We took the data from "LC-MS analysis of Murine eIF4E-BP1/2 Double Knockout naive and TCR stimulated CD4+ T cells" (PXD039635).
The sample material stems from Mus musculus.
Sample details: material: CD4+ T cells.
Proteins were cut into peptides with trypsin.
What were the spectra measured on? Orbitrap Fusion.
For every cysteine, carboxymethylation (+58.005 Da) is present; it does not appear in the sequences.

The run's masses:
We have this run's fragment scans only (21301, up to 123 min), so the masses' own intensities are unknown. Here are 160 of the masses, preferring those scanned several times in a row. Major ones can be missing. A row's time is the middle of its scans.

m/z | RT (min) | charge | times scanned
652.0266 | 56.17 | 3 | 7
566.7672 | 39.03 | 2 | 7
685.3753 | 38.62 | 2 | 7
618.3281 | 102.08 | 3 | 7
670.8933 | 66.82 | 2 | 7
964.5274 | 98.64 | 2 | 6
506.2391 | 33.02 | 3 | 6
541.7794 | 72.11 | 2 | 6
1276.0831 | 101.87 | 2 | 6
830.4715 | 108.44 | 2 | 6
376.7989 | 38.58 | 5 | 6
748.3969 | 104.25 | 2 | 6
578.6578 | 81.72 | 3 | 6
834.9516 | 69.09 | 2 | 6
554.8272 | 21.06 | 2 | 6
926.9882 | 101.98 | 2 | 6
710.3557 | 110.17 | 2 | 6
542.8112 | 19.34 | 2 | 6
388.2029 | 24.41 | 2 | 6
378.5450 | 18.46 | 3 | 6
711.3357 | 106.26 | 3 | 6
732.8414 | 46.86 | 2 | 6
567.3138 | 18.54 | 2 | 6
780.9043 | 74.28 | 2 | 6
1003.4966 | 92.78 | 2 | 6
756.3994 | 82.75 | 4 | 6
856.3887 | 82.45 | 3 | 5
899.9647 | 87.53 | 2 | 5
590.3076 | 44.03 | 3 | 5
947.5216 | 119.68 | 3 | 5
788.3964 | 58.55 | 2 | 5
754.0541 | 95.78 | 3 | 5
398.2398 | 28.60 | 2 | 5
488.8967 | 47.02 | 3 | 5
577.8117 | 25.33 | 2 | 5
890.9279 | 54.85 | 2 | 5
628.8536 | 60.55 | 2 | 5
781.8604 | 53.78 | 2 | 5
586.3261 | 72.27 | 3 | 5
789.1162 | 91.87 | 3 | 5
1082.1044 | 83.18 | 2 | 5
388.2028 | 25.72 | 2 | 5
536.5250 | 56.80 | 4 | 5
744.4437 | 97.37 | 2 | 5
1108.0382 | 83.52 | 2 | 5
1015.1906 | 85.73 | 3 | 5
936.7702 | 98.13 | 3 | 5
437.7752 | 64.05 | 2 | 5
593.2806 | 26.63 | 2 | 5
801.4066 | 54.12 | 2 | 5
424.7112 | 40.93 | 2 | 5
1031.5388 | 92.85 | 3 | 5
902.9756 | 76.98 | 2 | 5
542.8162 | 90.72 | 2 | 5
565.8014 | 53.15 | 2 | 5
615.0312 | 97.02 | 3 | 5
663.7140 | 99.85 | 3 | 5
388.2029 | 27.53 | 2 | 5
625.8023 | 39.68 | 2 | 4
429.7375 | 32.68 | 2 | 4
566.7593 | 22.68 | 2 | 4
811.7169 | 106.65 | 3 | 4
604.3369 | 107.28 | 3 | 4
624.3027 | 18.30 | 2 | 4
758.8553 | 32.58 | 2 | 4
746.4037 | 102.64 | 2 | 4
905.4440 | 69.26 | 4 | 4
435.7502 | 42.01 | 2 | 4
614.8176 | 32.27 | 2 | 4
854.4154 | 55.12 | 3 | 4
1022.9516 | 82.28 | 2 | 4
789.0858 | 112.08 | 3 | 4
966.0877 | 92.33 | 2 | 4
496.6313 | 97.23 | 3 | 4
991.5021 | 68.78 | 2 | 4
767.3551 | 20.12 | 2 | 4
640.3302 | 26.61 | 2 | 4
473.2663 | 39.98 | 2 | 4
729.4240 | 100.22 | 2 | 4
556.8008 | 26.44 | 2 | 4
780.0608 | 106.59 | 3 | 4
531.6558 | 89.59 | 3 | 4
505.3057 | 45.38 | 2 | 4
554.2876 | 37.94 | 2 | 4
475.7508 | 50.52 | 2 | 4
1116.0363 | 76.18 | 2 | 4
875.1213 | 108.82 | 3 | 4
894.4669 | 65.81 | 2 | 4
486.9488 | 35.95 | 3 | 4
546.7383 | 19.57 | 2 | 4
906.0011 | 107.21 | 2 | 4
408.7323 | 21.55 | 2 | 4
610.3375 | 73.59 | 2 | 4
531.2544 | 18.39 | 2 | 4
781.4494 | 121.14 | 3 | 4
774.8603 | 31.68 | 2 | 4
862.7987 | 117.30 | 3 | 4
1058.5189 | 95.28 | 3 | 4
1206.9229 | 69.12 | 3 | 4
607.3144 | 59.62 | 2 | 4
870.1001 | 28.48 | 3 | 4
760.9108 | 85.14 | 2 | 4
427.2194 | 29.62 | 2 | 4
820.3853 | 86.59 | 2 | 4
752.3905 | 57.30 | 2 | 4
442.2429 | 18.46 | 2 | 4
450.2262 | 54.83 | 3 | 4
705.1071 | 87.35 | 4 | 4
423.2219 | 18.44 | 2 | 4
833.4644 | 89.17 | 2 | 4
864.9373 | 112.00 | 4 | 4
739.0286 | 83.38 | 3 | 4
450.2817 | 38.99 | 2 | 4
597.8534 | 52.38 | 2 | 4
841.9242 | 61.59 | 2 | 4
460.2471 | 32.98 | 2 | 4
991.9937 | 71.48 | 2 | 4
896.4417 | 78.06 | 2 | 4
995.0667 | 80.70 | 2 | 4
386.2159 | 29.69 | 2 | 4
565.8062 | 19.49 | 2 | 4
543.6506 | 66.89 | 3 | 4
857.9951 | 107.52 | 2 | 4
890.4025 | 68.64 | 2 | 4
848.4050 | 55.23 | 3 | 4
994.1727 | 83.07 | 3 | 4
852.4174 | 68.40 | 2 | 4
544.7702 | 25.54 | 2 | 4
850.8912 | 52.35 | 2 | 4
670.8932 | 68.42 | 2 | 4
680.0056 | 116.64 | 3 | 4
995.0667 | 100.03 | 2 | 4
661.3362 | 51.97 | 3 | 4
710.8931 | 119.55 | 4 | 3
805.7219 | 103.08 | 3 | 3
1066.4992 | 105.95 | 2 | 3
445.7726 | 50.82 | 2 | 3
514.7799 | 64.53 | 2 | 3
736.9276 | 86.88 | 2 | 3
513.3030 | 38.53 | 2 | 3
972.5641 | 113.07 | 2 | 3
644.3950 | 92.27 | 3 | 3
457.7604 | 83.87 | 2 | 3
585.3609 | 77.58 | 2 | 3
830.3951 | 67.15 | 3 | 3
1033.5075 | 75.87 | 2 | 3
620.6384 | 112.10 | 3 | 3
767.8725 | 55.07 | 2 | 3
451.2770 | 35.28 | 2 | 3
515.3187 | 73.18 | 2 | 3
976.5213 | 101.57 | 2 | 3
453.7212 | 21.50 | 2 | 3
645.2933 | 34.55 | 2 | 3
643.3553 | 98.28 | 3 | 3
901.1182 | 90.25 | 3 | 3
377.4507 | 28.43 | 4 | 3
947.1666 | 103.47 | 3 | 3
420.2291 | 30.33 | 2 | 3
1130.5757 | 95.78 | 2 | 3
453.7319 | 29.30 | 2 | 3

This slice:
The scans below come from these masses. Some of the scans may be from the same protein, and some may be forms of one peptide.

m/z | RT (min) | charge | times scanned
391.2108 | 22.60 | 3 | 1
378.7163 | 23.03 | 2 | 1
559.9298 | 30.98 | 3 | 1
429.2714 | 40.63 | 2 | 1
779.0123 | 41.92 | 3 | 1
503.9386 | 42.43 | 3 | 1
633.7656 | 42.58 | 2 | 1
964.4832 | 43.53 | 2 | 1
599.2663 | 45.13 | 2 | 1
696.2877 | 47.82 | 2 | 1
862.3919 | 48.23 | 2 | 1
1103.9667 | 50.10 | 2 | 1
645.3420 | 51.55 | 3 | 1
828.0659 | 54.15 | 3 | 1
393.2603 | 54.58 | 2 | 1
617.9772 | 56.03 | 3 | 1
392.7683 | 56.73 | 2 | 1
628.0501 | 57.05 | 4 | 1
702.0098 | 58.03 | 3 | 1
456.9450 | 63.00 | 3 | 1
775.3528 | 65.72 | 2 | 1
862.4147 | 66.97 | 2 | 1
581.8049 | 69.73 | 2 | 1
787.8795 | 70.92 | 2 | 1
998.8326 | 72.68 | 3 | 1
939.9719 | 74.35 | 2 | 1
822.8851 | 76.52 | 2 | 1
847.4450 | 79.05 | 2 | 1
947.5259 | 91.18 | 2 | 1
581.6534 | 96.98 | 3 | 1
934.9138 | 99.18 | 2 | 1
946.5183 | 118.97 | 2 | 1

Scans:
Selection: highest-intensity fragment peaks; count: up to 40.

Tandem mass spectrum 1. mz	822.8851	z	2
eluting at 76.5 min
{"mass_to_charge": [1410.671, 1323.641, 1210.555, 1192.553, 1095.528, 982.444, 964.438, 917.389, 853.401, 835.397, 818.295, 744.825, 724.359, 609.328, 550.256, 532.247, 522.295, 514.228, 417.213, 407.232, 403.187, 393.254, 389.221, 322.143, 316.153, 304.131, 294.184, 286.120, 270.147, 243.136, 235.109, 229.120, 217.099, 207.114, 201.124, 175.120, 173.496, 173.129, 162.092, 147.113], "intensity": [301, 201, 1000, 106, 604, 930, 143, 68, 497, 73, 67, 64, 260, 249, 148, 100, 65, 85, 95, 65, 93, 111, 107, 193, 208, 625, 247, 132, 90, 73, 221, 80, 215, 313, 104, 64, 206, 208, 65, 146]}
Match: FSSLDLEEDSEVFK
Confidence: 99%
Also possible: none close
Protein: PDZ and LIM domain protein 2 (Pdlim2, Q8R1G6)
Identified fragments:
- 147.11: y1
- 173.13: internal-SL-CO
- 201.12: internal-SL
- 207.11: a2
- 217.10: b2-H2O
- 229.12: internal-LD
- 235.11: b2
- 243.14: internal-LE
- 294.18: y2
- 304.13: b3-H2O
- 316.15: internal-SLD
- 322.14: b3
- 393.25: y3
- 403.19: internal-SSLD
- 417.21: b4-H2O
- 522.30: y4
- 532.25: b5-H2O
- 550.26: b5
- 609.33: y5
- 724.36: y6
- 835.40: y7-H2O
- 853.40: y7
- 964.44: y8-H2O
- 982.44: y8
- 1095.53: y9
- 1192.55: y10-H2O
- 1210.56: y10
- 1323.64: y11
- 1410.67: y12

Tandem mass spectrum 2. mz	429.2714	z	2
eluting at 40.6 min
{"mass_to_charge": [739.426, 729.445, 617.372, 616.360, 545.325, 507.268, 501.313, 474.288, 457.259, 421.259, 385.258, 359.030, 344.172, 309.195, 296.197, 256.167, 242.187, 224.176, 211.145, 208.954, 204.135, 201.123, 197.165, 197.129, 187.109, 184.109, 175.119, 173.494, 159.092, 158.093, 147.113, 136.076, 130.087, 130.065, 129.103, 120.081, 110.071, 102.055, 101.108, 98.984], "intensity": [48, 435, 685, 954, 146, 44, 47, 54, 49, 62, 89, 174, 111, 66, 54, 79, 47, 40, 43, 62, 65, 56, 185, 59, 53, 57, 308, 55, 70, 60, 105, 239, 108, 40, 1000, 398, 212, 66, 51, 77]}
Match: KIAALWR
Confidence: 99%
Also possible: none close
Protein: Transcription factor A, mitochondrial (Tfam, P40630)
Identified fragments:
- 101.11: a1
- 158.09: y1-NH3
- 159.09: imm. W
- 175.12: y1
- 224.18: b2-H2O
- 242.19: b2
- 256.17: internal-IAA
- 296.20: b3-NH3
- 344.17: y2-NH3
- 457.26: y3-NH3
- 474.29: y3
- 545.33: y4
- 616.36: y5
- 729.45: y6

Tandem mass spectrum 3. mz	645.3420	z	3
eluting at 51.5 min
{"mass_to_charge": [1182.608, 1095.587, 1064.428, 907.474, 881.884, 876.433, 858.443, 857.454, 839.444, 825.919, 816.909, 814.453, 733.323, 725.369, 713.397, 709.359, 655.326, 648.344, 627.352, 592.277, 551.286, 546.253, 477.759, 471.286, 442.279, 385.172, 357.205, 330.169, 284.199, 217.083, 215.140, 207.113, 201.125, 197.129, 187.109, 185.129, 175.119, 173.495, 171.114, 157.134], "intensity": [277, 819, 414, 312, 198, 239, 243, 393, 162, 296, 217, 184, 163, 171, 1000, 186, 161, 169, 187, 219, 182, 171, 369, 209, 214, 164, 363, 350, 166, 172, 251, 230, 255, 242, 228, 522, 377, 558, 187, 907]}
Match: AIVSPFHSPPSTPSSPGIR
Confidence: 90%
Also possible: none close
Protein: CapZ-interacting protein (Rcsd1, Q3UZA1)
Identified fragments:
- 157.13: a2
- 171.11: internal-GI
- 175.12: y1
- 185.13: b2
- 187.11: internal-VS
- 284.20: b3
- 357.21: y7++
- 442.28: y4
- 713.40: y7
- 725.37: y14-NH3++
- 814.45: y8
- 816.91: y16-H2O++
- 825.92: y16++
- 839.44: b8
- 1095.59: y11
- 1182.61: y12

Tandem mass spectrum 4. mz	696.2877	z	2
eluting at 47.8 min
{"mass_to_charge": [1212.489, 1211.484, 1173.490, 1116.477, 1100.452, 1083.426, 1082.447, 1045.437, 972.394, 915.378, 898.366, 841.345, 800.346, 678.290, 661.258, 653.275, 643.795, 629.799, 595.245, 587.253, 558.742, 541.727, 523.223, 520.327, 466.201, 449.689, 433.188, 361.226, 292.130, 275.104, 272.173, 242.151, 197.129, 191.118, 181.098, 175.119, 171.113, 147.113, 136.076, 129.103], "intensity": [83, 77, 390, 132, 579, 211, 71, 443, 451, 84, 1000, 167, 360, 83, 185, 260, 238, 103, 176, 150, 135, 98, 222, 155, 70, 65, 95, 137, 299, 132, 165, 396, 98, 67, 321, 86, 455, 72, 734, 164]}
Match: YQQGDFGYCPR
Confidence: 99%
Also possible: none close
Protein: Casein kinase II subunit beta (Csnk2b, P67871)
Identified fragments:
- 136.08: imm. Y
- 175.12: y1
- 272.17: y2
- 275.10: b2-NH3
- 292.13: b2
- 433.19: y3
- 541.73: y9-H2O++
- 653.28: y5
- 800.35: y6
- 915.38: y7
- 972.39: y8
- 1082.45: y9-H2O
- 1083.43: y9-NH3
- 1100.45: y9
- 1211.48: y10-NH3
- 1212.49: y10-NH3 isotope

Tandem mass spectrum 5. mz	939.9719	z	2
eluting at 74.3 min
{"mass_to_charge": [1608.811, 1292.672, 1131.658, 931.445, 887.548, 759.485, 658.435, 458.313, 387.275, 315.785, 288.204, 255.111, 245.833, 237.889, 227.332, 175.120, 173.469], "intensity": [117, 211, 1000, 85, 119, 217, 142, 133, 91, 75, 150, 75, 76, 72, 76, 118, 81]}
Match: GTLGGSNCPFQTTVAVLR
Confidence: 99%
Also possible: none close
Protein: Heme oxygenase 2 (Hmox2, O70252)
Identified fragments:
- 175.12: y1
- 288.20: y2
- 387.28: y3
- 458.31: y4
- 658.44: y6
- 759.49: y7
- 887.55: y8
- 931.45: p-NH3++
- 1131.66: y10
- 1292.67: y11

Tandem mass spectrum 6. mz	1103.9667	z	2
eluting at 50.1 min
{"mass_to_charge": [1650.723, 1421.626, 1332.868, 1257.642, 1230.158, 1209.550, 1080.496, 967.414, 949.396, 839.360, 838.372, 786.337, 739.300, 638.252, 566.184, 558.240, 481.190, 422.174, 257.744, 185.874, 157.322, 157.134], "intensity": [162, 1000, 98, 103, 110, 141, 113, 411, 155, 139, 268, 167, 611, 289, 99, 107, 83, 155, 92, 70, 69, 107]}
Match: AIEDEGGNPDEIEVTSECNK
Confidence: 90%
Also possible: none close
Protein: Scaffold attachment factor B1 (Safb, D3YXK2)
Identified fragments:
- 157.13: a2
- 422.17: y3
- 558.24: b5
- 638.25: y5
- 739.30: y6
- 786.34: b8
- 838.37: y7
- 949.40: y8-H2O
- 967.41: y8
- 1080.50: y9
- 1209.55: y10
- 1421.63: y12

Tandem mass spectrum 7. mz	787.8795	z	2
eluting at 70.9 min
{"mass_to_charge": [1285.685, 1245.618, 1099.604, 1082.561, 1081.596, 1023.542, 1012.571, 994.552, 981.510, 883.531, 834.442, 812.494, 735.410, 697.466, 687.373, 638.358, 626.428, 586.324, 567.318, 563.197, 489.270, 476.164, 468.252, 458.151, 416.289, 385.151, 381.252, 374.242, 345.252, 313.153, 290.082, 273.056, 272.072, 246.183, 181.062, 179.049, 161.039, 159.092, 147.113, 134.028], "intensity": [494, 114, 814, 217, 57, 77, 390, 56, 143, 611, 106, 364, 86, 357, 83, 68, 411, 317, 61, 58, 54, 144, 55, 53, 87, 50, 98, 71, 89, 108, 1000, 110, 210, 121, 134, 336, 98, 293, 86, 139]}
Match: CQWSEADAPLAVVK
Confidence: 99%
Also possible: none close
Protein: Scaffold attachment factor B1 (Safb, D3YXK2) (or a close relative)
Identified fragments:
- 134.03: a1
- 147.11: y1
- 159.09: imm. W
- 246.18: y2
- 272.07: b2-H2O
- 273.06: b2-NH3
- 290.08: b2
- 345.25: y3
- 381.25: internal-PLAV
- 416.29: y4
- 458.15: b3-H2O
- 476.16: b3
- 563.20: b4
- 626.43: y6
- 697.47: y7
- 812.49: y8
- 883.53: y9
- 1012.57: y10
- 1081.60: y11-H2O
- 1099.60: y11
- 1285.69: y12

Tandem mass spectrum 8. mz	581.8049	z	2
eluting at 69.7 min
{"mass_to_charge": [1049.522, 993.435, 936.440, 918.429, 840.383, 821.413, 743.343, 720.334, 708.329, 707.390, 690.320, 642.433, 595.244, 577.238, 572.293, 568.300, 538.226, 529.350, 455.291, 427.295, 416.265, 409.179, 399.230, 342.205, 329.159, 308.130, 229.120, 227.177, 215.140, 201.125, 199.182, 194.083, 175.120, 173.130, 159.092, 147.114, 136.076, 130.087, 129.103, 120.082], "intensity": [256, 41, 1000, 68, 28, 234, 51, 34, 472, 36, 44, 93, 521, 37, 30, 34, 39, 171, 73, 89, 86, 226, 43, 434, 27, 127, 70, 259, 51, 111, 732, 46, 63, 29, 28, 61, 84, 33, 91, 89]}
Match: ILDILGETCK
Confidence: 99%
Also possible: none close
Protein: Scaffold attachment factor B1 (Safb, D3YXK2) (or a close relative)
Identified fragments:
- 129.10: y1-H2O
- 130.09: y1-NH3
- 147.11: y1
- 199.18: a2
- 201.13: internal-LD-CO
- 227.18: b2
- 229.12: internal-LD
- 308.13: y2
- 342.21: b3
- 399.23: internal-DILG
- 409.18: y3
- 427.30: a4
- 455.29: b4
- 538.23: y4
- 577.24: y5-H2O
- 595.24: y5
- 690.32: y6-H2O
- 708.33: y6
- 821.41: y7
- 918.43: y8-H2O
- 936.44: y8
- 1049.52: y9

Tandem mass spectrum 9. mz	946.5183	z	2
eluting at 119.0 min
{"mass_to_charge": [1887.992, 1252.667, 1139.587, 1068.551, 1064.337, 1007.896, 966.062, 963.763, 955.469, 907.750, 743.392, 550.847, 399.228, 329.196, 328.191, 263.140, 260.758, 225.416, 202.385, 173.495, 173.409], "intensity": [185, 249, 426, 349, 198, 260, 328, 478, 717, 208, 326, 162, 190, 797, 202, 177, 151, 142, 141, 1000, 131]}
Match: DLVALQLALPDWLDPGR
Confidence: 99%
Also possible: none close
Protein: RAS guanyl-releasing protein 2 (Rasgrp2, Q9QUG9)
Identified fragments:
- 328.19: b3
- 329.20: y3
- 399.23: b4
- 743.39: y6
- 955.47: y8
- 1068.55: y9
- 1139.59: y10
- 1252.67: y11

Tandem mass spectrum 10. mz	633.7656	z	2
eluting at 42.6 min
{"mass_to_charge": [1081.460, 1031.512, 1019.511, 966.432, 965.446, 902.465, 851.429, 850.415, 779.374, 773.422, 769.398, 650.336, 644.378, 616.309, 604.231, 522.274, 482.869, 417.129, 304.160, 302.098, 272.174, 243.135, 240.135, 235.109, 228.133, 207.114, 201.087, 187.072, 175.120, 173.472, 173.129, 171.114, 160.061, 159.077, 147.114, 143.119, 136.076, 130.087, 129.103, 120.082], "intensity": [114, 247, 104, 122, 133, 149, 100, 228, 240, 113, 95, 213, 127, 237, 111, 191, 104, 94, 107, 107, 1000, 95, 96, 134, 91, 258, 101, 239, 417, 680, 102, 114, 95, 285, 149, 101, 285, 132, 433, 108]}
Match: DADDAEQAFER
Confidence: 99%
Also possible: none close
Protein: Proline-serine-threonine phosphatase-interacting protein 1 (Pstpip1, P97814)
Identified fragments:
- 120.08: imm. F
- 159.08: a2
- 175.12: y1
- 187.07: b2
- 302.10: b3
- 304.16: y2
- 417.13: b4
- 522.27: y4
- 650.34: y5
- 779.37: y6
- 850.42: y7
- 965.45: y8
Probable co-eluting peptide: YAEEELEQVR (2+), giving b2 235.11, y5 644.38, y6 773.42, y7 902.47, y8 1031.51

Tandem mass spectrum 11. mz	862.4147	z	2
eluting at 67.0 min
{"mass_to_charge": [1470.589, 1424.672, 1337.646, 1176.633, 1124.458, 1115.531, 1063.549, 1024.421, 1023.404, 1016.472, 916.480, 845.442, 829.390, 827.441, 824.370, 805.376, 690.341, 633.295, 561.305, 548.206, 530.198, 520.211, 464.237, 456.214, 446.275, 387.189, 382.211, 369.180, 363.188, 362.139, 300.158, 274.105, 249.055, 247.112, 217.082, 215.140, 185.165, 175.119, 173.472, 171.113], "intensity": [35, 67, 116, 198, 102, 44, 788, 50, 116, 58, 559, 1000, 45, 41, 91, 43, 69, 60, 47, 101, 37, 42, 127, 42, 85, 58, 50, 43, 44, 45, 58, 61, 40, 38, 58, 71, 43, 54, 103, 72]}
Match: LGESCIFAPANVTSEK
Confidence: 99%
Also possible: none close
Protein: 3-hydroxyacyl-CoA dehydrogenase type-2 (Hsd17b10, O08756)
Identified fragments:
- 171.11: b2
- 217.08: internal-ES
- 249.06: internal-SC
- 274.11: internal-GES
- 300.16: b3
- 362.14: internal-SCI
- 363.19: y3
- 369.18: b4-H2O
- 382.21: internal-PANV
- 387.19: b4
- 464.24: y4
- 520.21: a5
- 530.20: b5-H2O
- 548.21: b5
- 845.44: y8
- 916.48: y9
- 1063.55: y10
- 1176.63: y11
- 1337.65: y12
- 1424.67: y13

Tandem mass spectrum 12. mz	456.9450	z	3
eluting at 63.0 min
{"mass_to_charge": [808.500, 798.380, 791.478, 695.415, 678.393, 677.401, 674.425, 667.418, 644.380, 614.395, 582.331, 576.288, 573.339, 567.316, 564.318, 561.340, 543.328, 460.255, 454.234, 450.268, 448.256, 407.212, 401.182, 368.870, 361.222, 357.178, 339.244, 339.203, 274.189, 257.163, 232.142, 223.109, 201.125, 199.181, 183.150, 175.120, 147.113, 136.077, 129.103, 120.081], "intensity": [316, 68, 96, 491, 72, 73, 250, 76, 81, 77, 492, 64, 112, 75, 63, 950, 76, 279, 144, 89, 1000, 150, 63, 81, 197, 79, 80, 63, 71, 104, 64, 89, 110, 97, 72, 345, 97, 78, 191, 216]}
Match: KPIQDLLLSSVR
Confidence: 99%
Also possible: none close
Protein: Phosducin-like protein 3 (Pdcl3, Q8BVF2)
Identified fragments:
- 175.12: y1
- 201.13: internal-LS
- 257.16: y2-NH3
- 274.19: y2
- 339.20: b6-H2O++
- 339.24: b3
- 357.18: internal-IQD
- 361.22: y3
- 448.26: y4
- 454.23: internal-PIQD
- 543.33: y5-H2O
- 561.34: y5
- 564.32: b5-H2O
- 567.32: internal-PIQDL
- 582.33: b5
- 667.42: a6
- 674.43: y6
- 677.40: b6-H2O
- 678.39: b6-NH3
- 695.42: b6
- 791.48: b7-NH3
- 808.50: b7
Probable co-eluting peptide: KLSTIALALGVER (3+), giving y4 460.26, y5 573.34, b6 614.40, y6 644.38

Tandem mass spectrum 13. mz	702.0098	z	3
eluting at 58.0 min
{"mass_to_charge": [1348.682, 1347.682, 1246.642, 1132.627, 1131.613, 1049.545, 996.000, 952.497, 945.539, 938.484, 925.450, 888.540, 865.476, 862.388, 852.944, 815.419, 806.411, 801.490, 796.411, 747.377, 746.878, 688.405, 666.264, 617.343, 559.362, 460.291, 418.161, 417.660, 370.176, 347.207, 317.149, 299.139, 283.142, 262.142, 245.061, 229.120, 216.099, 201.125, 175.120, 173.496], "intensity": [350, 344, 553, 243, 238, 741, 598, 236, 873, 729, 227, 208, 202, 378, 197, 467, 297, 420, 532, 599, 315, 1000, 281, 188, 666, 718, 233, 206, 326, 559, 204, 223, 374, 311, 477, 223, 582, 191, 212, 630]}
Match: SQTASPGQTN(+0.98)GEGSLEVLATR
Confidence: 98%
Also possible: none close
Protein: PDZ and LIM domain protein 2 (Pdlim2, Q8R1G6)
Identified fragments:
- 175.12: y1
- 201.13: internal-SL
- 216.10: b2
- 229.12: internal-EV
- 283.14: internal-PGQ
- 299.14: b3-H2O
- 317.15: b3
- 347.21: y3
- 370.18: b4-H2O
- 460.29: y4
- 559.36: y5
- 688.41: y6
- 801.49: y7
- 806.41: y16-H2O++
- 815.42: y16++
- 945.54: y9
- 1131.61: y11
- 1246.64: y12
- 1347.68: y13
- 1348.68: y13 isotope

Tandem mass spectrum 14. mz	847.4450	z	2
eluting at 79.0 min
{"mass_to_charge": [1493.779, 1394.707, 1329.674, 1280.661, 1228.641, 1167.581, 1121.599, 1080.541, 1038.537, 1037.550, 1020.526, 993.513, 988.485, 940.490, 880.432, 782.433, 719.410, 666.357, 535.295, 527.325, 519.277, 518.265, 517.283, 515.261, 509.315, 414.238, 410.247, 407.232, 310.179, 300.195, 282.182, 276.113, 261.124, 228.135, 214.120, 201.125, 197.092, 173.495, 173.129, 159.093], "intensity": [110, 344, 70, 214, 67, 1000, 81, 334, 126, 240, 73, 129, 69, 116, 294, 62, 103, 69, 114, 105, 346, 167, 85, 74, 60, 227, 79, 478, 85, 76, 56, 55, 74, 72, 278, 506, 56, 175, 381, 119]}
Match: TVVNISSLCALQPYK
Confidence: 99%
Also possible: none close
Protein: Sepiapterin reductase (Spr, Q64105)
Identified fragments:
- 173.13: a2
- 201.13: b2
- 214.12: internal-VN
- 228.14: internal-NI
- 261.12: internal-PY
- 282.18: b3-H2O
- 300.20: b3
- 310.18: y2
- 407.23: y3
- 414.24: b4
- 509.32: b5-H2O
- 517.28: y4-H2O
- 518.27: y4-NH3
- 527.33: b5
- 535.30: y4
- 719.41: y6
- 880.43: y7
- 993.51: y8
- 1080.54: y9
- 1167.58: y10
- 1280.66: y11
- 1394.71: y12
- 1493.78: y13

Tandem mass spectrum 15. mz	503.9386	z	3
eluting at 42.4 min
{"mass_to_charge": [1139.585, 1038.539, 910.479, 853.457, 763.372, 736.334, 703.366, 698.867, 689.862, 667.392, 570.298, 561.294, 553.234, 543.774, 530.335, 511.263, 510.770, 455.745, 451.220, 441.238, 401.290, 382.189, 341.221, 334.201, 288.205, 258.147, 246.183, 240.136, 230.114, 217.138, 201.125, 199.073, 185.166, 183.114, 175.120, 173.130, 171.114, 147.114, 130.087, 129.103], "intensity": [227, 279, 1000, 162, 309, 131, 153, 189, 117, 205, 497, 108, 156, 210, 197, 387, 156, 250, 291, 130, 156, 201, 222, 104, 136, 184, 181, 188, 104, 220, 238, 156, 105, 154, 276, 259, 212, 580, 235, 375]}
Match: LGSLTQGGEHEILR
Confidence: 99%
Also possible: none close
Protein: Protein kinase C eta type (Prkch, P23298)
Identified fragments:
- 171.11: b2
- 173.13: internal-SL-CO
- 175.12: y1
- 183.11: internal-SL-H2O
- 201.13: internal-SL
- 230.11: internal-TQ
- 240.14: b3-H2O
- 258.15: b3
- 288.21: y2
- 334.20: y5++
- 401.29: y3
- 455.75: y8++
- 510.77: y9-H2O++
- 511.26: y9-NH3++
- 530.34: y4
- 561.29: y10-H2O++
- 570.30: y10++
- 667.39: y5
- 689.86: y13-H2O++
- 698.87: y13++
- 853.46: y7
- 910.48: y8
- 1038.54: y9
- 1139.59: y10

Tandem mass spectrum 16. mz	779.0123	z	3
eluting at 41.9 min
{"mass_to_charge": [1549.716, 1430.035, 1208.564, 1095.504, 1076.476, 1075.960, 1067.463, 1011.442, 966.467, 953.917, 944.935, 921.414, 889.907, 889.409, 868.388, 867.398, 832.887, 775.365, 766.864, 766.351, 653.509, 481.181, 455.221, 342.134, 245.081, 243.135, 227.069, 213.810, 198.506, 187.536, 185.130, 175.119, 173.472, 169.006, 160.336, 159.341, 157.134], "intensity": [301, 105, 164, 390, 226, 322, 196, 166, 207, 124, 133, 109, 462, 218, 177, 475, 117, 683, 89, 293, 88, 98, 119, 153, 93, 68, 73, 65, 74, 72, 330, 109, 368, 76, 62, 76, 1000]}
Compared with scan 6, this peptide measures about 128.10 Da heavier. Shifted by that mass: that scan's y5 to 766.35 (y6 here), y6 to 867.40 (y7 here), y7 to 966.47 (y8 here), y8 to 1095.50 (y9 here), y12 to 1549.72 (y13 here).
Match: AIEDEGGNPDEIEVTSECNKK
Confidence: 99%
Also possible: none close
Protein: Scaffold attachment factor B1 (Safb, D3YXK2)
Identified fragments:
- 157.13: a2
- 185.13: b2
- 227.07: internal-ED-H2O
- 243.14: internal-IE
- 245.08: internal-ED
- 342.13: internal-PDE
- 455.22: internal-PDEI
- 766.35: y6
- 766.86: y13-NH3++
- 775.37: y13++
- 867.40: y7
- 889.41: y16++
- 889.91: y16++ isotope
- 944.94: y17-H2O++
- 953.92: y17++
- 966.47: y8
- 1011.44: y18++
- 1067.46: y19-NH3++
- 1075.96: y19++
- 1095.50: y9
- 1549.72: y13

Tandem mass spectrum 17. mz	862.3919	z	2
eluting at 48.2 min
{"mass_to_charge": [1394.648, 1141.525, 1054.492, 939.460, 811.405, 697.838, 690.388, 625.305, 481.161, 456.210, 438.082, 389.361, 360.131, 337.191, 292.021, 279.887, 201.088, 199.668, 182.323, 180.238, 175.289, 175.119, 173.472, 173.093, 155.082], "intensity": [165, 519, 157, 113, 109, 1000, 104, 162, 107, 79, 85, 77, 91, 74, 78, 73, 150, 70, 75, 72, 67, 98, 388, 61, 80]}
Match: AEEPGVSDQSVFSSER
Confidence: 99%
Also possible: none close
Protein: Lamina-associated polypeptide 2, isoforms alpha/zeta (Tmpo, Q61033)
Identified fragments:
- 155.08: internal-PG
- 173.09: a2
- 175.12: y1
- 201.09: b2
- 456.21: internal-PGVSD
- 625.31: y5
- 697.84: y13++
- 811.41: y7
- 939.46: y8
- 1054.49: y9
- 1141.53: y10
- 1394.65: y13

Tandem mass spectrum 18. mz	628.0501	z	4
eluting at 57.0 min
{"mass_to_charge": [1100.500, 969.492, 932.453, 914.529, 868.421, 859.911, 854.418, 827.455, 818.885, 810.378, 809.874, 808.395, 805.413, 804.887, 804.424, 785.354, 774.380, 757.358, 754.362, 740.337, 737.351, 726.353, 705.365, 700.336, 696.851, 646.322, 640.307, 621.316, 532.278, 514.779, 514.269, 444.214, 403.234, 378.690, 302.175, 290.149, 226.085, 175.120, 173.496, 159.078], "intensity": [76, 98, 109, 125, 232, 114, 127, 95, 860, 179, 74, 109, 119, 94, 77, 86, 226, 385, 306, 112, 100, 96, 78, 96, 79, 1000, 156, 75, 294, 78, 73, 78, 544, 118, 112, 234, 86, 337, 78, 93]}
Match: GEKEQQEAIEHIDEVQNEIDR
Confidence: 99%
Also possible: none close
Protein: Protein SET (Set, Q9EQU5)
Identified fragments:
- 159.08: a2
- 175.12: y1
- 290.15: y2
- 378.69: y6-H2O++
- 403.23: y3
- 444.21: b4
- 514.27: y4-H2O
- 532.28: y4
- 640.31: b11++
- 646.32: y5
- 696.85: b12++
- 700.34: b6
- 754.36: b13++
- 757.36: y6-NH3
- 774.38: y6
- 809.87: b14-H2O++
- 810.38: b14-NH3++
- 818.89: b14++
- 859.91: b15-NH3++
- 868.42: b15++
- 932.45: b16++
- 1100.50: y9-NH3

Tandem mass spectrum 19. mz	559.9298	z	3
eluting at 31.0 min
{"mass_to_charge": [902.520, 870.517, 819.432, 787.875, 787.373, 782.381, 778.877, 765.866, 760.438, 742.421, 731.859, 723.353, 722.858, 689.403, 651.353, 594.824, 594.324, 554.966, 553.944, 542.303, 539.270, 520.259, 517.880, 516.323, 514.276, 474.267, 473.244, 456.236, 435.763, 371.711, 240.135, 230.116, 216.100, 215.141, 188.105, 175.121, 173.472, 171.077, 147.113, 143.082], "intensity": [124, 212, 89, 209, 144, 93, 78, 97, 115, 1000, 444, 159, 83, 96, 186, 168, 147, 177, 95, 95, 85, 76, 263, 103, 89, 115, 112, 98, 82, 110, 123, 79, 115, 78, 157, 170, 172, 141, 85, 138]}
Match: NTCNSTEKPEELVR
Confidence: 99%
Also possible: none close
Protein: CapZ-interacting protein (Rcsd1, Q3UZA1)
Identified fragments:
- 175.12: y1
- 188.11: a2
- 216.10: b2
- 371.71: y6++
- 435.76: y7++
- 516.32: y4
- 542.30: y9-NH3++
- 553.94: p-H2O+++
- 594.32: y10++
- 594.82: y10++ isotope
- 651.35: y11++
- 722.86: y12-H2O++
- 723.35: y12-NH3++
- 731.86: y12++
- 742.42: y6
- 782.38: y13++
- 870.52: y7

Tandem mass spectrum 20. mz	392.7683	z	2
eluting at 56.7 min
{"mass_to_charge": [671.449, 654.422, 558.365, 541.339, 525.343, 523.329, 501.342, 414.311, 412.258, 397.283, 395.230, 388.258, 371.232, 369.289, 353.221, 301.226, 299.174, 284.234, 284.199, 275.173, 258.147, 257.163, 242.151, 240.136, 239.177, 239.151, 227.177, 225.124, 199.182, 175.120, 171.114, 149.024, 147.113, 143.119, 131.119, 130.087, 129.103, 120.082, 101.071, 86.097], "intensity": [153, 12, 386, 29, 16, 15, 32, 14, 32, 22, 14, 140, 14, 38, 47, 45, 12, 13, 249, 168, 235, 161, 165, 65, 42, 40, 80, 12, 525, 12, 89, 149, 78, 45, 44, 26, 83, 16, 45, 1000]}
Match: LLGLLQK
Confidence: 98%
Also possible: none close
Protein: Sepiapterin reductase (Spr, Q64105)
Identified fragments:
- 86.10: imm. L/I
- 101.07: imm. Q
- 129.10: y1-H2O
- 130.09: y1-NH3
- 143.12: internal-LG-CO
- 147.11: y1
- 171.11: internal-LG
- 199.18: a2
- 227.18: b2
- 242.15: internal-LQ
- 257.16: y2-H2O
- 258.15: y2-NH3
- 275.17: y2
- 284.20: b3
- 369.29: a4
- 371.23: y3-NH3
- 388.26: y3
- 397.28: b4
- 412.26: internal-GLLQ
- 501.34: y4
- 541.34: y5-NH3
- 558.37: y5
- 654.42: y6-NH3
- 671.45: y6

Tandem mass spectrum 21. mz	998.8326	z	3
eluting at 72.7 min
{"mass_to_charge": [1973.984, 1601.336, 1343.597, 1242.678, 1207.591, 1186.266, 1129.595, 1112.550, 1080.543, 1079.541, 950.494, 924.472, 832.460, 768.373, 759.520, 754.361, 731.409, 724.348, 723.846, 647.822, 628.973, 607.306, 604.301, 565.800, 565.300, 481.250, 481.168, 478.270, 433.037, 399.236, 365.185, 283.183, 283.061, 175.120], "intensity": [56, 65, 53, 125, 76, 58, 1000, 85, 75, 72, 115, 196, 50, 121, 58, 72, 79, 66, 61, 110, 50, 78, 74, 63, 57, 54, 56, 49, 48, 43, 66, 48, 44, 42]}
Match: EPVGLEEPVEQSSTAAQLPEATSQELVR
Confidence: 90%
Also possible: none close
Protein: Scaffold attachment factor B1 (Safb, D3YXK2) (or a close relative)
Identified fragments:
- 175.12: y1
- 365.19: b4-H2O
- 478.27: b5-H2O
- 565.30: y10++
- 565.80: y10++ isotope
- 607.31: b6-H2O
- 731.41: y6
- 754.36: b7
- 832.46: y7
- 950.49: b9
- 1079.54: b10
- 1080.54: b10 isotope
- 1129.60: y10
- 1207.59: b11
- 1242.68: y11

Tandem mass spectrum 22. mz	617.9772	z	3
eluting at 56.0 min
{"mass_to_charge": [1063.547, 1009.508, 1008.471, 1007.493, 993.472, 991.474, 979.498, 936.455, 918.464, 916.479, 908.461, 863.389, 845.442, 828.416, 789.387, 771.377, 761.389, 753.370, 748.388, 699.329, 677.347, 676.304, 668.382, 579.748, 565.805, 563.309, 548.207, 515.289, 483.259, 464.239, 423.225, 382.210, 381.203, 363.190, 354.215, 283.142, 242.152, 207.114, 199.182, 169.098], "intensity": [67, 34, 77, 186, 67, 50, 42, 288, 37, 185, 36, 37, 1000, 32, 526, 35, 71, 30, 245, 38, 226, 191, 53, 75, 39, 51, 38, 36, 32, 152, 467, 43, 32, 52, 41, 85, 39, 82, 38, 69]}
Relative to scan 11, the neutral mass is about 128.09 Da heavier. Recurring here: scan 11's y3, y4, y8, y9 and y10. Moved by the same mass: that scan's b4 to 515.29 (b5 here), b5 to 676.30 (b6 here).
Match: KLGESCIFAPANVTSEK
Confidence: 99%
Also possible: none close
Protein: 3-hydroxyacyl-CoA dehydrogenase type-2 (Hsd17b10, O08756)
Identified fragments:
- 169.10: internal-AP
- 283.14: internal-PAN
- 363.19: y3
- 382.21: internal-PANV
- 423.23: y8++
- 464.24: y4
- 483.26: internal-PANVT
- 515.29: b5
- 563.31: y5
- 676.30: b6
- 677.35: y6
- 748.39: y7
- 761.39: a7
- 771.38: b7-H2O
- 789.39: b7
- 828.42: y8-NH3
- 845.44: y8
- 908.46: a8
- 916.48: y9
- 936.46: b8
- 979.50: a9
- 1007.49: b9
- 1063.55: y10

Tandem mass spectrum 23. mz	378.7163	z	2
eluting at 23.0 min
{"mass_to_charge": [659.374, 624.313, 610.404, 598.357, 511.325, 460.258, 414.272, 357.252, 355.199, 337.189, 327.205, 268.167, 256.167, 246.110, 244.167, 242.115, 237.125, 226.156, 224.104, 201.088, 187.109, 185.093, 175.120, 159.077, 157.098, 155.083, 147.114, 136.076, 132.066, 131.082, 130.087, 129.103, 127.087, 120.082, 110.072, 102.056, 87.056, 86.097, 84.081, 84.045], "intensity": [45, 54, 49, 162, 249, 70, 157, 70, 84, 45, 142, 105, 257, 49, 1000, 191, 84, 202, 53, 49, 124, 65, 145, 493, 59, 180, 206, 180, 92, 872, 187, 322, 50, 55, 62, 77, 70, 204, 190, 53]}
Match: SASPGLPK
Confidence: 99%
Also possible: none close
Protein: Protein SET (Set, Q9EQU5)
Identified fragments:
- 84.08: imm. K-NH3
- 86.10: imm. L/I
- 127.09: internal-PG-CO
- 129.10: y1-H2O
- 130.09: y1-NH3
- 131.08: a2
- 147.11: y1
- 155.08: internal-PG
- 157.10: internal-SP-CO
- 159.08: b2
- 185.09: internal-SP
- 224.10: internal-SPG-H2O
- 226.16: y2-H2O
- 242.12: internal-SPG
- 244.17: y2
- 246.11: b3
- 256.17: y5++
- 268.17: internal-PGL
- 355.20: internal-SPGL
- 357.25: y3
- 414.27: y4
- 511.33: y5
- 598.36: y6

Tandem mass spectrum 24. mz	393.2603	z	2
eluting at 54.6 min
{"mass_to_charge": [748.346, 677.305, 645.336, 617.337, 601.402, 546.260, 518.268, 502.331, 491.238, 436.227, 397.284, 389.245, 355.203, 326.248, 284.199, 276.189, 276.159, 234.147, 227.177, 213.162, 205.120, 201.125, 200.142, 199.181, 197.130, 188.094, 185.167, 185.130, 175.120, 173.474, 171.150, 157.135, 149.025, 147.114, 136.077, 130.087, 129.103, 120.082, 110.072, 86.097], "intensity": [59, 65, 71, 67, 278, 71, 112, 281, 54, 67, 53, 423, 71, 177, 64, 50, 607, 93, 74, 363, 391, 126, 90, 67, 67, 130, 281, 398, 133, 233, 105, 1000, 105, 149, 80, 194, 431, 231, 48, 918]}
Match: VILALEK
Confidence: 35%
Also possible: LLGLLQ(+0.98)K, probability 10%; LLGILQ(+0.98)K, probability 10%; LIAVLEK, probability 5%; something unlisted, probability 40%
Identified fragments (top candidate):
- 86.10: imm. L/I
- 129.10: y1-H2O
- 130.09: y1-NH3
- 147.11: y1
- 185.17: a2
- 213.16: b2
- 276.16: y2
- 326.25: b3
- 389.25: y3
- 397.28: b4

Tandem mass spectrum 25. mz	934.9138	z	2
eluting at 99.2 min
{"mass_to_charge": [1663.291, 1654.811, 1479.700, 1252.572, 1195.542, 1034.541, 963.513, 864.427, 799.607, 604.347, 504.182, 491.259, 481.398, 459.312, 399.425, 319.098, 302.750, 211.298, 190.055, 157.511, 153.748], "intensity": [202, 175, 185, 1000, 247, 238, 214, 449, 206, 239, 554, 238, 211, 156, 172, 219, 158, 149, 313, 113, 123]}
Match: (+42.01)-M(+15.99)EAGGLGCAVCVLTGASR
Confidence: 98%
Also possible: none close
Protein: a variant or close relative of Sepiapterin reductase (Spr, Q64105)
Identified fragments:
- 190.06: b1
- 319.10: b2
- 491.26: y5
- 504.18: b5
- 604.35: y6
- 864.43: y8
- 963.51: y9
- 1034.54: y10
- 1195.54: y11
- 1252.57: y12
- 1479.70: y15

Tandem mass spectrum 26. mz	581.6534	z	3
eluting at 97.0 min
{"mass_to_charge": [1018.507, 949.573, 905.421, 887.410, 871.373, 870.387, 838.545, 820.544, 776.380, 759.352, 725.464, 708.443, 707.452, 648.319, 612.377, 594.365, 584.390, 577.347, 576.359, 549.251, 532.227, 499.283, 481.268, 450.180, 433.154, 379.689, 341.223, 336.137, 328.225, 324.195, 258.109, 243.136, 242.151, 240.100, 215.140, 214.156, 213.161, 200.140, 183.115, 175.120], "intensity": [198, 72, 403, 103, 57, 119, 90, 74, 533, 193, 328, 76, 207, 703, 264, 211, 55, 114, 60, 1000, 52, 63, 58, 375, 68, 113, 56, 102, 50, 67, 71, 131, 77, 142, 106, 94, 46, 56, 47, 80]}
Match: QIVLTGILEQVVNCR
Confidence: 99%
Also possible: none close
Protein: Vacuolar protein sorting-associated protein 35 (Vps35, Q9EQH3)
Identified fragments:
- 175.12: y1
- 213.16: internal-IV
- 214.16: a2
- 215.14: internal-LT
- 240.10: internal-EQ-H2O
- 242.15: b2
- 243.14: internal-LE
- 258.11: internal-EQ
- 324.20: b3-NH3
- 336.14: y2
- 341.22: b3
- 433.15: y3-NH3
- 450.18: y3
- 532.23: y4-NH3
- 549.25: y4
- 594.37: b6-H2O
- 612.38: b6
- 648.32: y5
- 707.45: b7-H2O
- 708.44: b7-NH3
- 725.46: b7
- 759.35: y6-NH3
- 776.38: y6
- 820.54: b8-H2O
- 838.55: b8
- 887.41: y7-H2O
- 905.42: y7
- 949.57: b9-H2O
- 1018.51: y8

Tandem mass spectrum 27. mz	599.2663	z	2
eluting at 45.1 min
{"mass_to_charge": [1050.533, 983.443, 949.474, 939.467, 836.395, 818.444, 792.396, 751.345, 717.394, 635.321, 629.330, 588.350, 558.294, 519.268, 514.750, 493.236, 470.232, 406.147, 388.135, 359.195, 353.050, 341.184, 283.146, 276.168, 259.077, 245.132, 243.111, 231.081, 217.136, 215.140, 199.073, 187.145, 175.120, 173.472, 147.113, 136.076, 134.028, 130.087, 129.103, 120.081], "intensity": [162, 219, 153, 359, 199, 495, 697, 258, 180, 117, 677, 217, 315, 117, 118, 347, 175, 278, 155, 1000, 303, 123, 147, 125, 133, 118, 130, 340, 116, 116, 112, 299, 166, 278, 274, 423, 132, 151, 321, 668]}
Match: CPFYAAQPDK
Confidence: 99%
Also possible: none close
Protein: Heme oxygenase 2 (Hmox2, O70252)
Identified fragments:
- 120.08: imm. F
- 129.10: y1-H2O
- 130.09: y1-NH3
- 134.03: a1
- 136.08: imm. Y
- 147.11: y1
- 217.14: internal-PF-CO
- 231.08: a2
- 245.13: internal-PF
- 259.08: b2
- 341.18: y3-H2O
- 359.20: y3
- 388.14: b3-H2O
- 406.15: b3
- 470.23: y8++
- 558.29: y5
- 629.33: y6
- 792.40: y7
- 939.47: y8

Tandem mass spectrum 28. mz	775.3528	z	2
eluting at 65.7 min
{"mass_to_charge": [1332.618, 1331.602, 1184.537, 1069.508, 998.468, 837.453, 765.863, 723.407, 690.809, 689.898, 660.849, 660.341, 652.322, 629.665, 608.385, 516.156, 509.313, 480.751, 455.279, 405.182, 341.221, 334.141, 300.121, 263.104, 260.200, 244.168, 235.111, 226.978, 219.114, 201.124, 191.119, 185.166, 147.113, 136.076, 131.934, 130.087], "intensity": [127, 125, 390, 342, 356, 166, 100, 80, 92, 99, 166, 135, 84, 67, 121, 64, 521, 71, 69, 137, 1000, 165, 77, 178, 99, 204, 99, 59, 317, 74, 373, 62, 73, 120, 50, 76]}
Match: FAFDACNDVPAPPK
Confidence: 99%
Also possible: none close
Protein: Scaffold attachment factor B1 (Safb, D3YXK2) (or a close relative)
Identified fragments:
- 130.09: y1-NH3
- 147.11: y1
- 191.12: a2
- 219.11: b2
- 235.11: internal-FD-CO
- 244.17: y2
- 263.10: internal-FD
- 334.14: internal-AFD
- 341.22: y3
- 405.18: internal-AFDA
- 509.31: y5
- 608.39: y6
- 723.41: y7
- 837.45: y8
- 998.47: y9
- 1069.51: y10
- 1184.54: y11
- 1331.60: y12

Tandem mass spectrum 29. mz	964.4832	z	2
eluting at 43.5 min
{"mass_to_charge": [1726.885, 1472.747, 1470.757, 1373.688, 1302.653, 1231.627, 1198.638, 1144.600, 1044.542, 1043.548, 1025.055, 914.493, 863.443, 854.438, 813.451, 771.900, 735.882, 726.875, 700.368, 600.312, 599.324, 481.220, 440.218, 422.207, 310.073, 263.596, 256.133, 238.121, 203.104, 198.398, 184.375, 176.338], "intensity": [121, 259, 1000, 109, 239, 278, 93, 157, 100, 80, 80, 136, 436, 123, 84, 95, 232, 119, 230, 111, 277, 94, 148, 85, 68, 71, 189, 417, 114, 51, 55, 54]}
Match: TTPSAPAASTETLTPTPER
Confidence: 99%
Also possible: none close
Protein: Proline-serine-threonine phosphatase-interacting protein 1 (Pstpip1, P97814)
Identified fragments:
- 203.10: b2
- 238.12: internal-PSA-H2O
- 256.13: internal-PSA
- 440.22: b5-H2O
- 599.32: y5
- 700.37: y6
- 726.88: y14-H2O++
- 735.88: y14++
- 813.45: y7
- 854.44: y17-H2O++
- 863.44: y17++
- 914.49: y8
- 1043.55: y9
- 1144.60: y10
- 1231.63: y11
- 1302.65: y12
- 1373.69: y13
- 1470.76: y14

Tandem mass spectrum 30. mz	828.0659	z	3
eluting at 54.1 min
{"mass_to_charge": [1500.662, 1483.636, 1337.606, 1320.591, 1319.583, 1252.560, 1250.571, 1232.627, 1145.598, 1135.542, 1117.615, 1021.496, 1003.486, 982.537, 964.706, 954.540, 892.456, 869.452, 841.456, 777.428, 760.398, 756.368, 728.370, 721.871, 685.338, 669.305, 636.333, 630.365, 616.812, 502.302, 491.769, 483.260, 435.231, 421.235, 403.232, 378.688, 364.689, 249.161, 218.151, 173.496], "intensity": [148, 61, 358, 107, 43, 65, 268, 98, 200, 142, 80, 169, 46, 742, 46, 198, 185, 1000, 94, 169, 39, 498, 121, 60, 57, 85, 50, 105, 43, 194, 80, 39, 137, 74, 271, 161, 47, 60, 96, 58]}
Match: TSRPENAIIYSNNEDFQVGQAK selected as M+1
Confidence: 90%
Also possible: none close
Protein: Transketolase (Tkt, P40142)
Identified fragments:
- 218.15: y2
- 378.69: b7++
- 403.23: y4
- 435.23: b8++
- 483.26: b9-NH3++
- 491.77: b9++
- 502.30: y5
- 616.81: b11++
- 630.37: y6
- 685.34: b6
- 728.37: a7
- 756.37: b7
- 760.40: y7-NH3
- 777.43: y7
- 841.46: a8
- 869.45: b8
- 892.46: y8
- 954.54: a9
- 982.54: b9
- 1003.49: y9-H2O
- 1021.50: y9
- 1135.54: y10
- 1145.60: b10
- 1232.63: b11
- 1319.58: y12-NH3
- 1320.59: y12-NH3 isotope

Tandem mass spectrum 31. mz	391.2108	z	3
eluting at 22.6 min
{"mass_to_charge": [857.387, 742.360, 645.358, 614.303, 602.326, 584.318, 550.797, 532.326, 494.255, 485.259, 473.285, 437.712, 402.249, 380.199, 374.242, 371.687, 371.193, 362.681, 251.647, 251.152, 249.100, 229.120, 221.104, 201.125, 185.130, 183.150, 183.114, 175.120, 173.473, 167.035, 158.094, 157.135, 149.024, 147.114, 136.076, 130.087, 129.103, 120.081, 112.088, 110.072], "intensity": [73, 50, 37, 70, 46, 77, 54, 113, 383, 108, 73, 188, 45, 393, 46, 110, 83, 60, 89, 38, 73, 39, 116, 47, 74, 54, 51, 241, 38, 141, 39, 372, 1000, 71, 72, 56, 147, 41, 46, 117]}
Match: ALLDQEGNRR
Confidence: 99%
Also possible: none close
Protein: RAS guanyl-releasing protein 2 (Rasgrp2, Q9QUG9)
Identified fragments:
- 112.09: imm. R-NH3
- 157.14: a2
- 158.09: y1-NH3
- 175.12: y1
- 185.13: b2
- 201.13: internal-LD-CO
- 229.12: internal-LD
- 251.65: y4++
- 371.19: y6-H2O++
- 371.69: y6-NH3++
- 380.20: y6++
- 437.71: y7++
- 485.26: y4-NH3
- 494.26: y8++
- 550.80: y9++
- 614.30: y5-NH3
- 742.36: y6-NH3
- 857.39: y7-NH3

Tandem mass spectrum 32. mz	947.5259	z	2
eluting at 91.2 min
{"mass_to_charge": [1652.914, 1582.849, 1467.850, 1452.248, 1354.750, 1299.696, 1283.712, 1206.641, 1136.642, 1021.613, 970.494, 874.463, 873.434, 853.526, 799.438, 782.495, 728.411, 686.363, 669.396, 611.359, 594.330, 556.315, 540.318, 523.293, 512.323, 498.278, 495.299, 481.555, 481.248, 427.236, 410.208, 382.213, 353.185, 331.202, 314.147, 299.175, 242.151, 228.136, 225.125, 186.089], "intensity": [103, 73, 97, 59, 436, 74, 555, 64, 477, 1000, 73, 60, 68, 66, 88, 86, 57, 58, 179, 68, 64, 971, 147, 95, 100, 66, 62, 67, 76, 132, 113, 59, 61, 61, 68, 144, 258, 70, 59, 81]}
Match: LQANLAFDPAALLPGASPK
Confidence: 99%
Also possible: none close
Protein: CapZ-interacting protein (Rcsd1, Q3UZA1)
Identified fragments:
- 186.09: internal-AN
- 225.13: b2-NH3
- 228.14: internal-NL
- 242.15: b2
- 299.18: internal-ANL
- 314.15: internal-QAN
- 331.20: y3
- 410.21: b4-NH3
- 427.24: b4
- 512.32: a5
- 523.29: b5-NH3
- 540.32: b5
- 556.32: y6
- 594.33: b6-NH3
- 611.36: b6
- 669.40: y7
- 782.50: y8
- 853.53: y9
- 970.49: b9
- 1021.61: y11
- 1136.64: y12
- 1283.71: y13
- 1354.75: y14
- 1467.85: y15
- 1652.91: y17

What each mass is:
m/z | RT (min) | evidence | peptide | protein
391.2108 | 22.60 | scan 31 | ALLDQEGNRR | Rasgrp2
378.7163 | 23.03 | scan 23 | SASPGLPK | Set
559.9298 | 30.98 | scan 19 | NTCNSTEKPEELVR | Rcsd1
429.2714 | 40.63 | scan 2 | KIAALWR | Tfam
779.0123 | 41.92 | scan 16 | AIEDEGGNPDEIEVTSECNKK | Safb
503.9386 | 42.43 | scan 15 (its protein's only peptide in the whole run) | LGSLTQGGEHEILR | Prkch (rests on one peptide)
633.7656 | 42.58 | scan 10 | DADDAEQAFER | Pstpip1
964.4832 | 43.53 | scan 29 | TTPSAPAASTETLTPTPER | Pstpip1
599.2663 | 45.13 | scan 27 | CPFYAAQPDK | Hmox2
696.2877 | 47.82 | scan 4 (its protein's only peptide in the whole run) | YQQGDFGYCPR | Csnk2b (rests on one peptide)
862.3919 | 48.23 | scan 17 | AEEPGVSDQSVFSSER | Tmpo
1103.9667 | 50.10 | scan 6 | AIEDEGGNPDEIEVTSECNK | Safb
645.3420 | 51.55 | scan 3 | AIVSPFHSPPSTPSSPGIR | Rcsd1
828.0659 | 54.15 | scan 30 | TSRPENAIIYSNNEDFQVGQAK selected as M+1 | Tkt
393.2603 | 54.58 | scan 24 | VILALEK (only a guess) | -
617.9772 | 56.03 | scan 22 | KLGESCIFAPANVTSEK | Hsd17b10
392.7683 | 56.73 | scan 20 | LLGLLQK | Spr
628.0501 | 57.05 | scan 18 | GEKEQQEAIEHIDEVQNEIDR | Set
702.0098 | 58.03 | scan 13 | SQTASPGQTN(+0.98)GEGSLEVLATR | Pdlim2
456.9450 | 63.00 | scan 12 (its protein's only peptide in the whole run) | KPIQDLLLSSVR | Pdcl3 (rests on one peptide)
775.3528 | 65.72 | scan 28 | FAFDACNDVPAPPK | Safb (or a close relative)
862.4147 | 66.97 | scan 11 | LGESCIFAPANVTSEK | Hsd17b10
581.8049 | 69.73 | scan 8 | ILDILGETCK | Safb (or a close relative)
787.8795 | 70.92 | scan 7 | CQWSEADAPLAVVK | Safb (or a close relative)
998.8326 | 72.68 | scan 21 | EPVGLEEPVEQSSTAAQLPEATSQELVR | Safb (or a close relative)
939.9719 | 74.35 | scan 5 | GTLGGSNCPFQTTVAVLR | Hmox2
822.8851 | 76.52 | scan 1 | FSSLDLEEDSEVFK | Pdlim2
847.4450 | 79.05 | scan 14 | TVVNISSLCALQPYK | Spr
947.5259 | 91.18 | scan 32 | LQANLAFDPAALLPGASPK | Rcsd1
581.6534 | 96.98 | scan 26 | QIVLTGILEQVVNCR | Vps35
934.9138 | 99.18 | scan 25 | (+42.01)-M(+15.99)EAGGLGCAVCVLTGASR | a variant or close relative of Spr
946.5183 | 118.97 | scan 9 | DLVALQLALPDWLDPGR | Rasgrp2

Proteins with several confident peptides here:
- Scans 1 and 13: 2 peptides of PDZ and LIM domain protein 2 (Pdlim2, Q8R1G6). These scans cover residues 83-103 and 208-221 of its 349 residues.
- Scans 3, 19 and 32: 3 peptides of CapZ-interacting protein (Rcsd1, Q3UZA1). These scans cover residues 89-107, 113-131 and 242-255 of its 412 residues.
- Scans 5 and 27: 2 peptides of Heme oxygenase 2 (Hmox2, O70252). These scans cover residues 264-291 of its 315 residues.
- Scans 6, 7, 8, 16, 21 and 28: 6 peptides of Scaffold attachment factor B1 (Safb, D3YXK2). These scans cover residues 64-84, 217-226, 303-316, 332-359 and 379-392 of its 937 residues. 4 of the peptides could also come from a close relative.
- Scans 9 and 31: 2 peptides of RAS guanyl-releasing protein 2 (Rasgrp2, Q9QUG9). These scans cover residues 105-114 and 310-326 of its 608 residues.
- Scans 10 and 29: 2 peptides of Proline-serine-threonine phosphatase-interacting protein 1 (Pstpip1, P97814). These scans cover residues 150-160 and 321-339 of its 415 residues.
- Scans 11 and 22: 2 peptides of 3-hydroxyacyl-CoA dehydrogenase type-2 (Hsd17b10, O08756). These scans cover residues 53-69 of its 261 residues.
- Scans 14, 20 and 25: 3 peptides of Sepiapterin reductase (Spr, Q64105) or of its close relatives.
- Scans 18 and 23: 2 peptides of Protein SET (Set, Q9EQU5). These scans cover residues 28-56 of its 289 residues.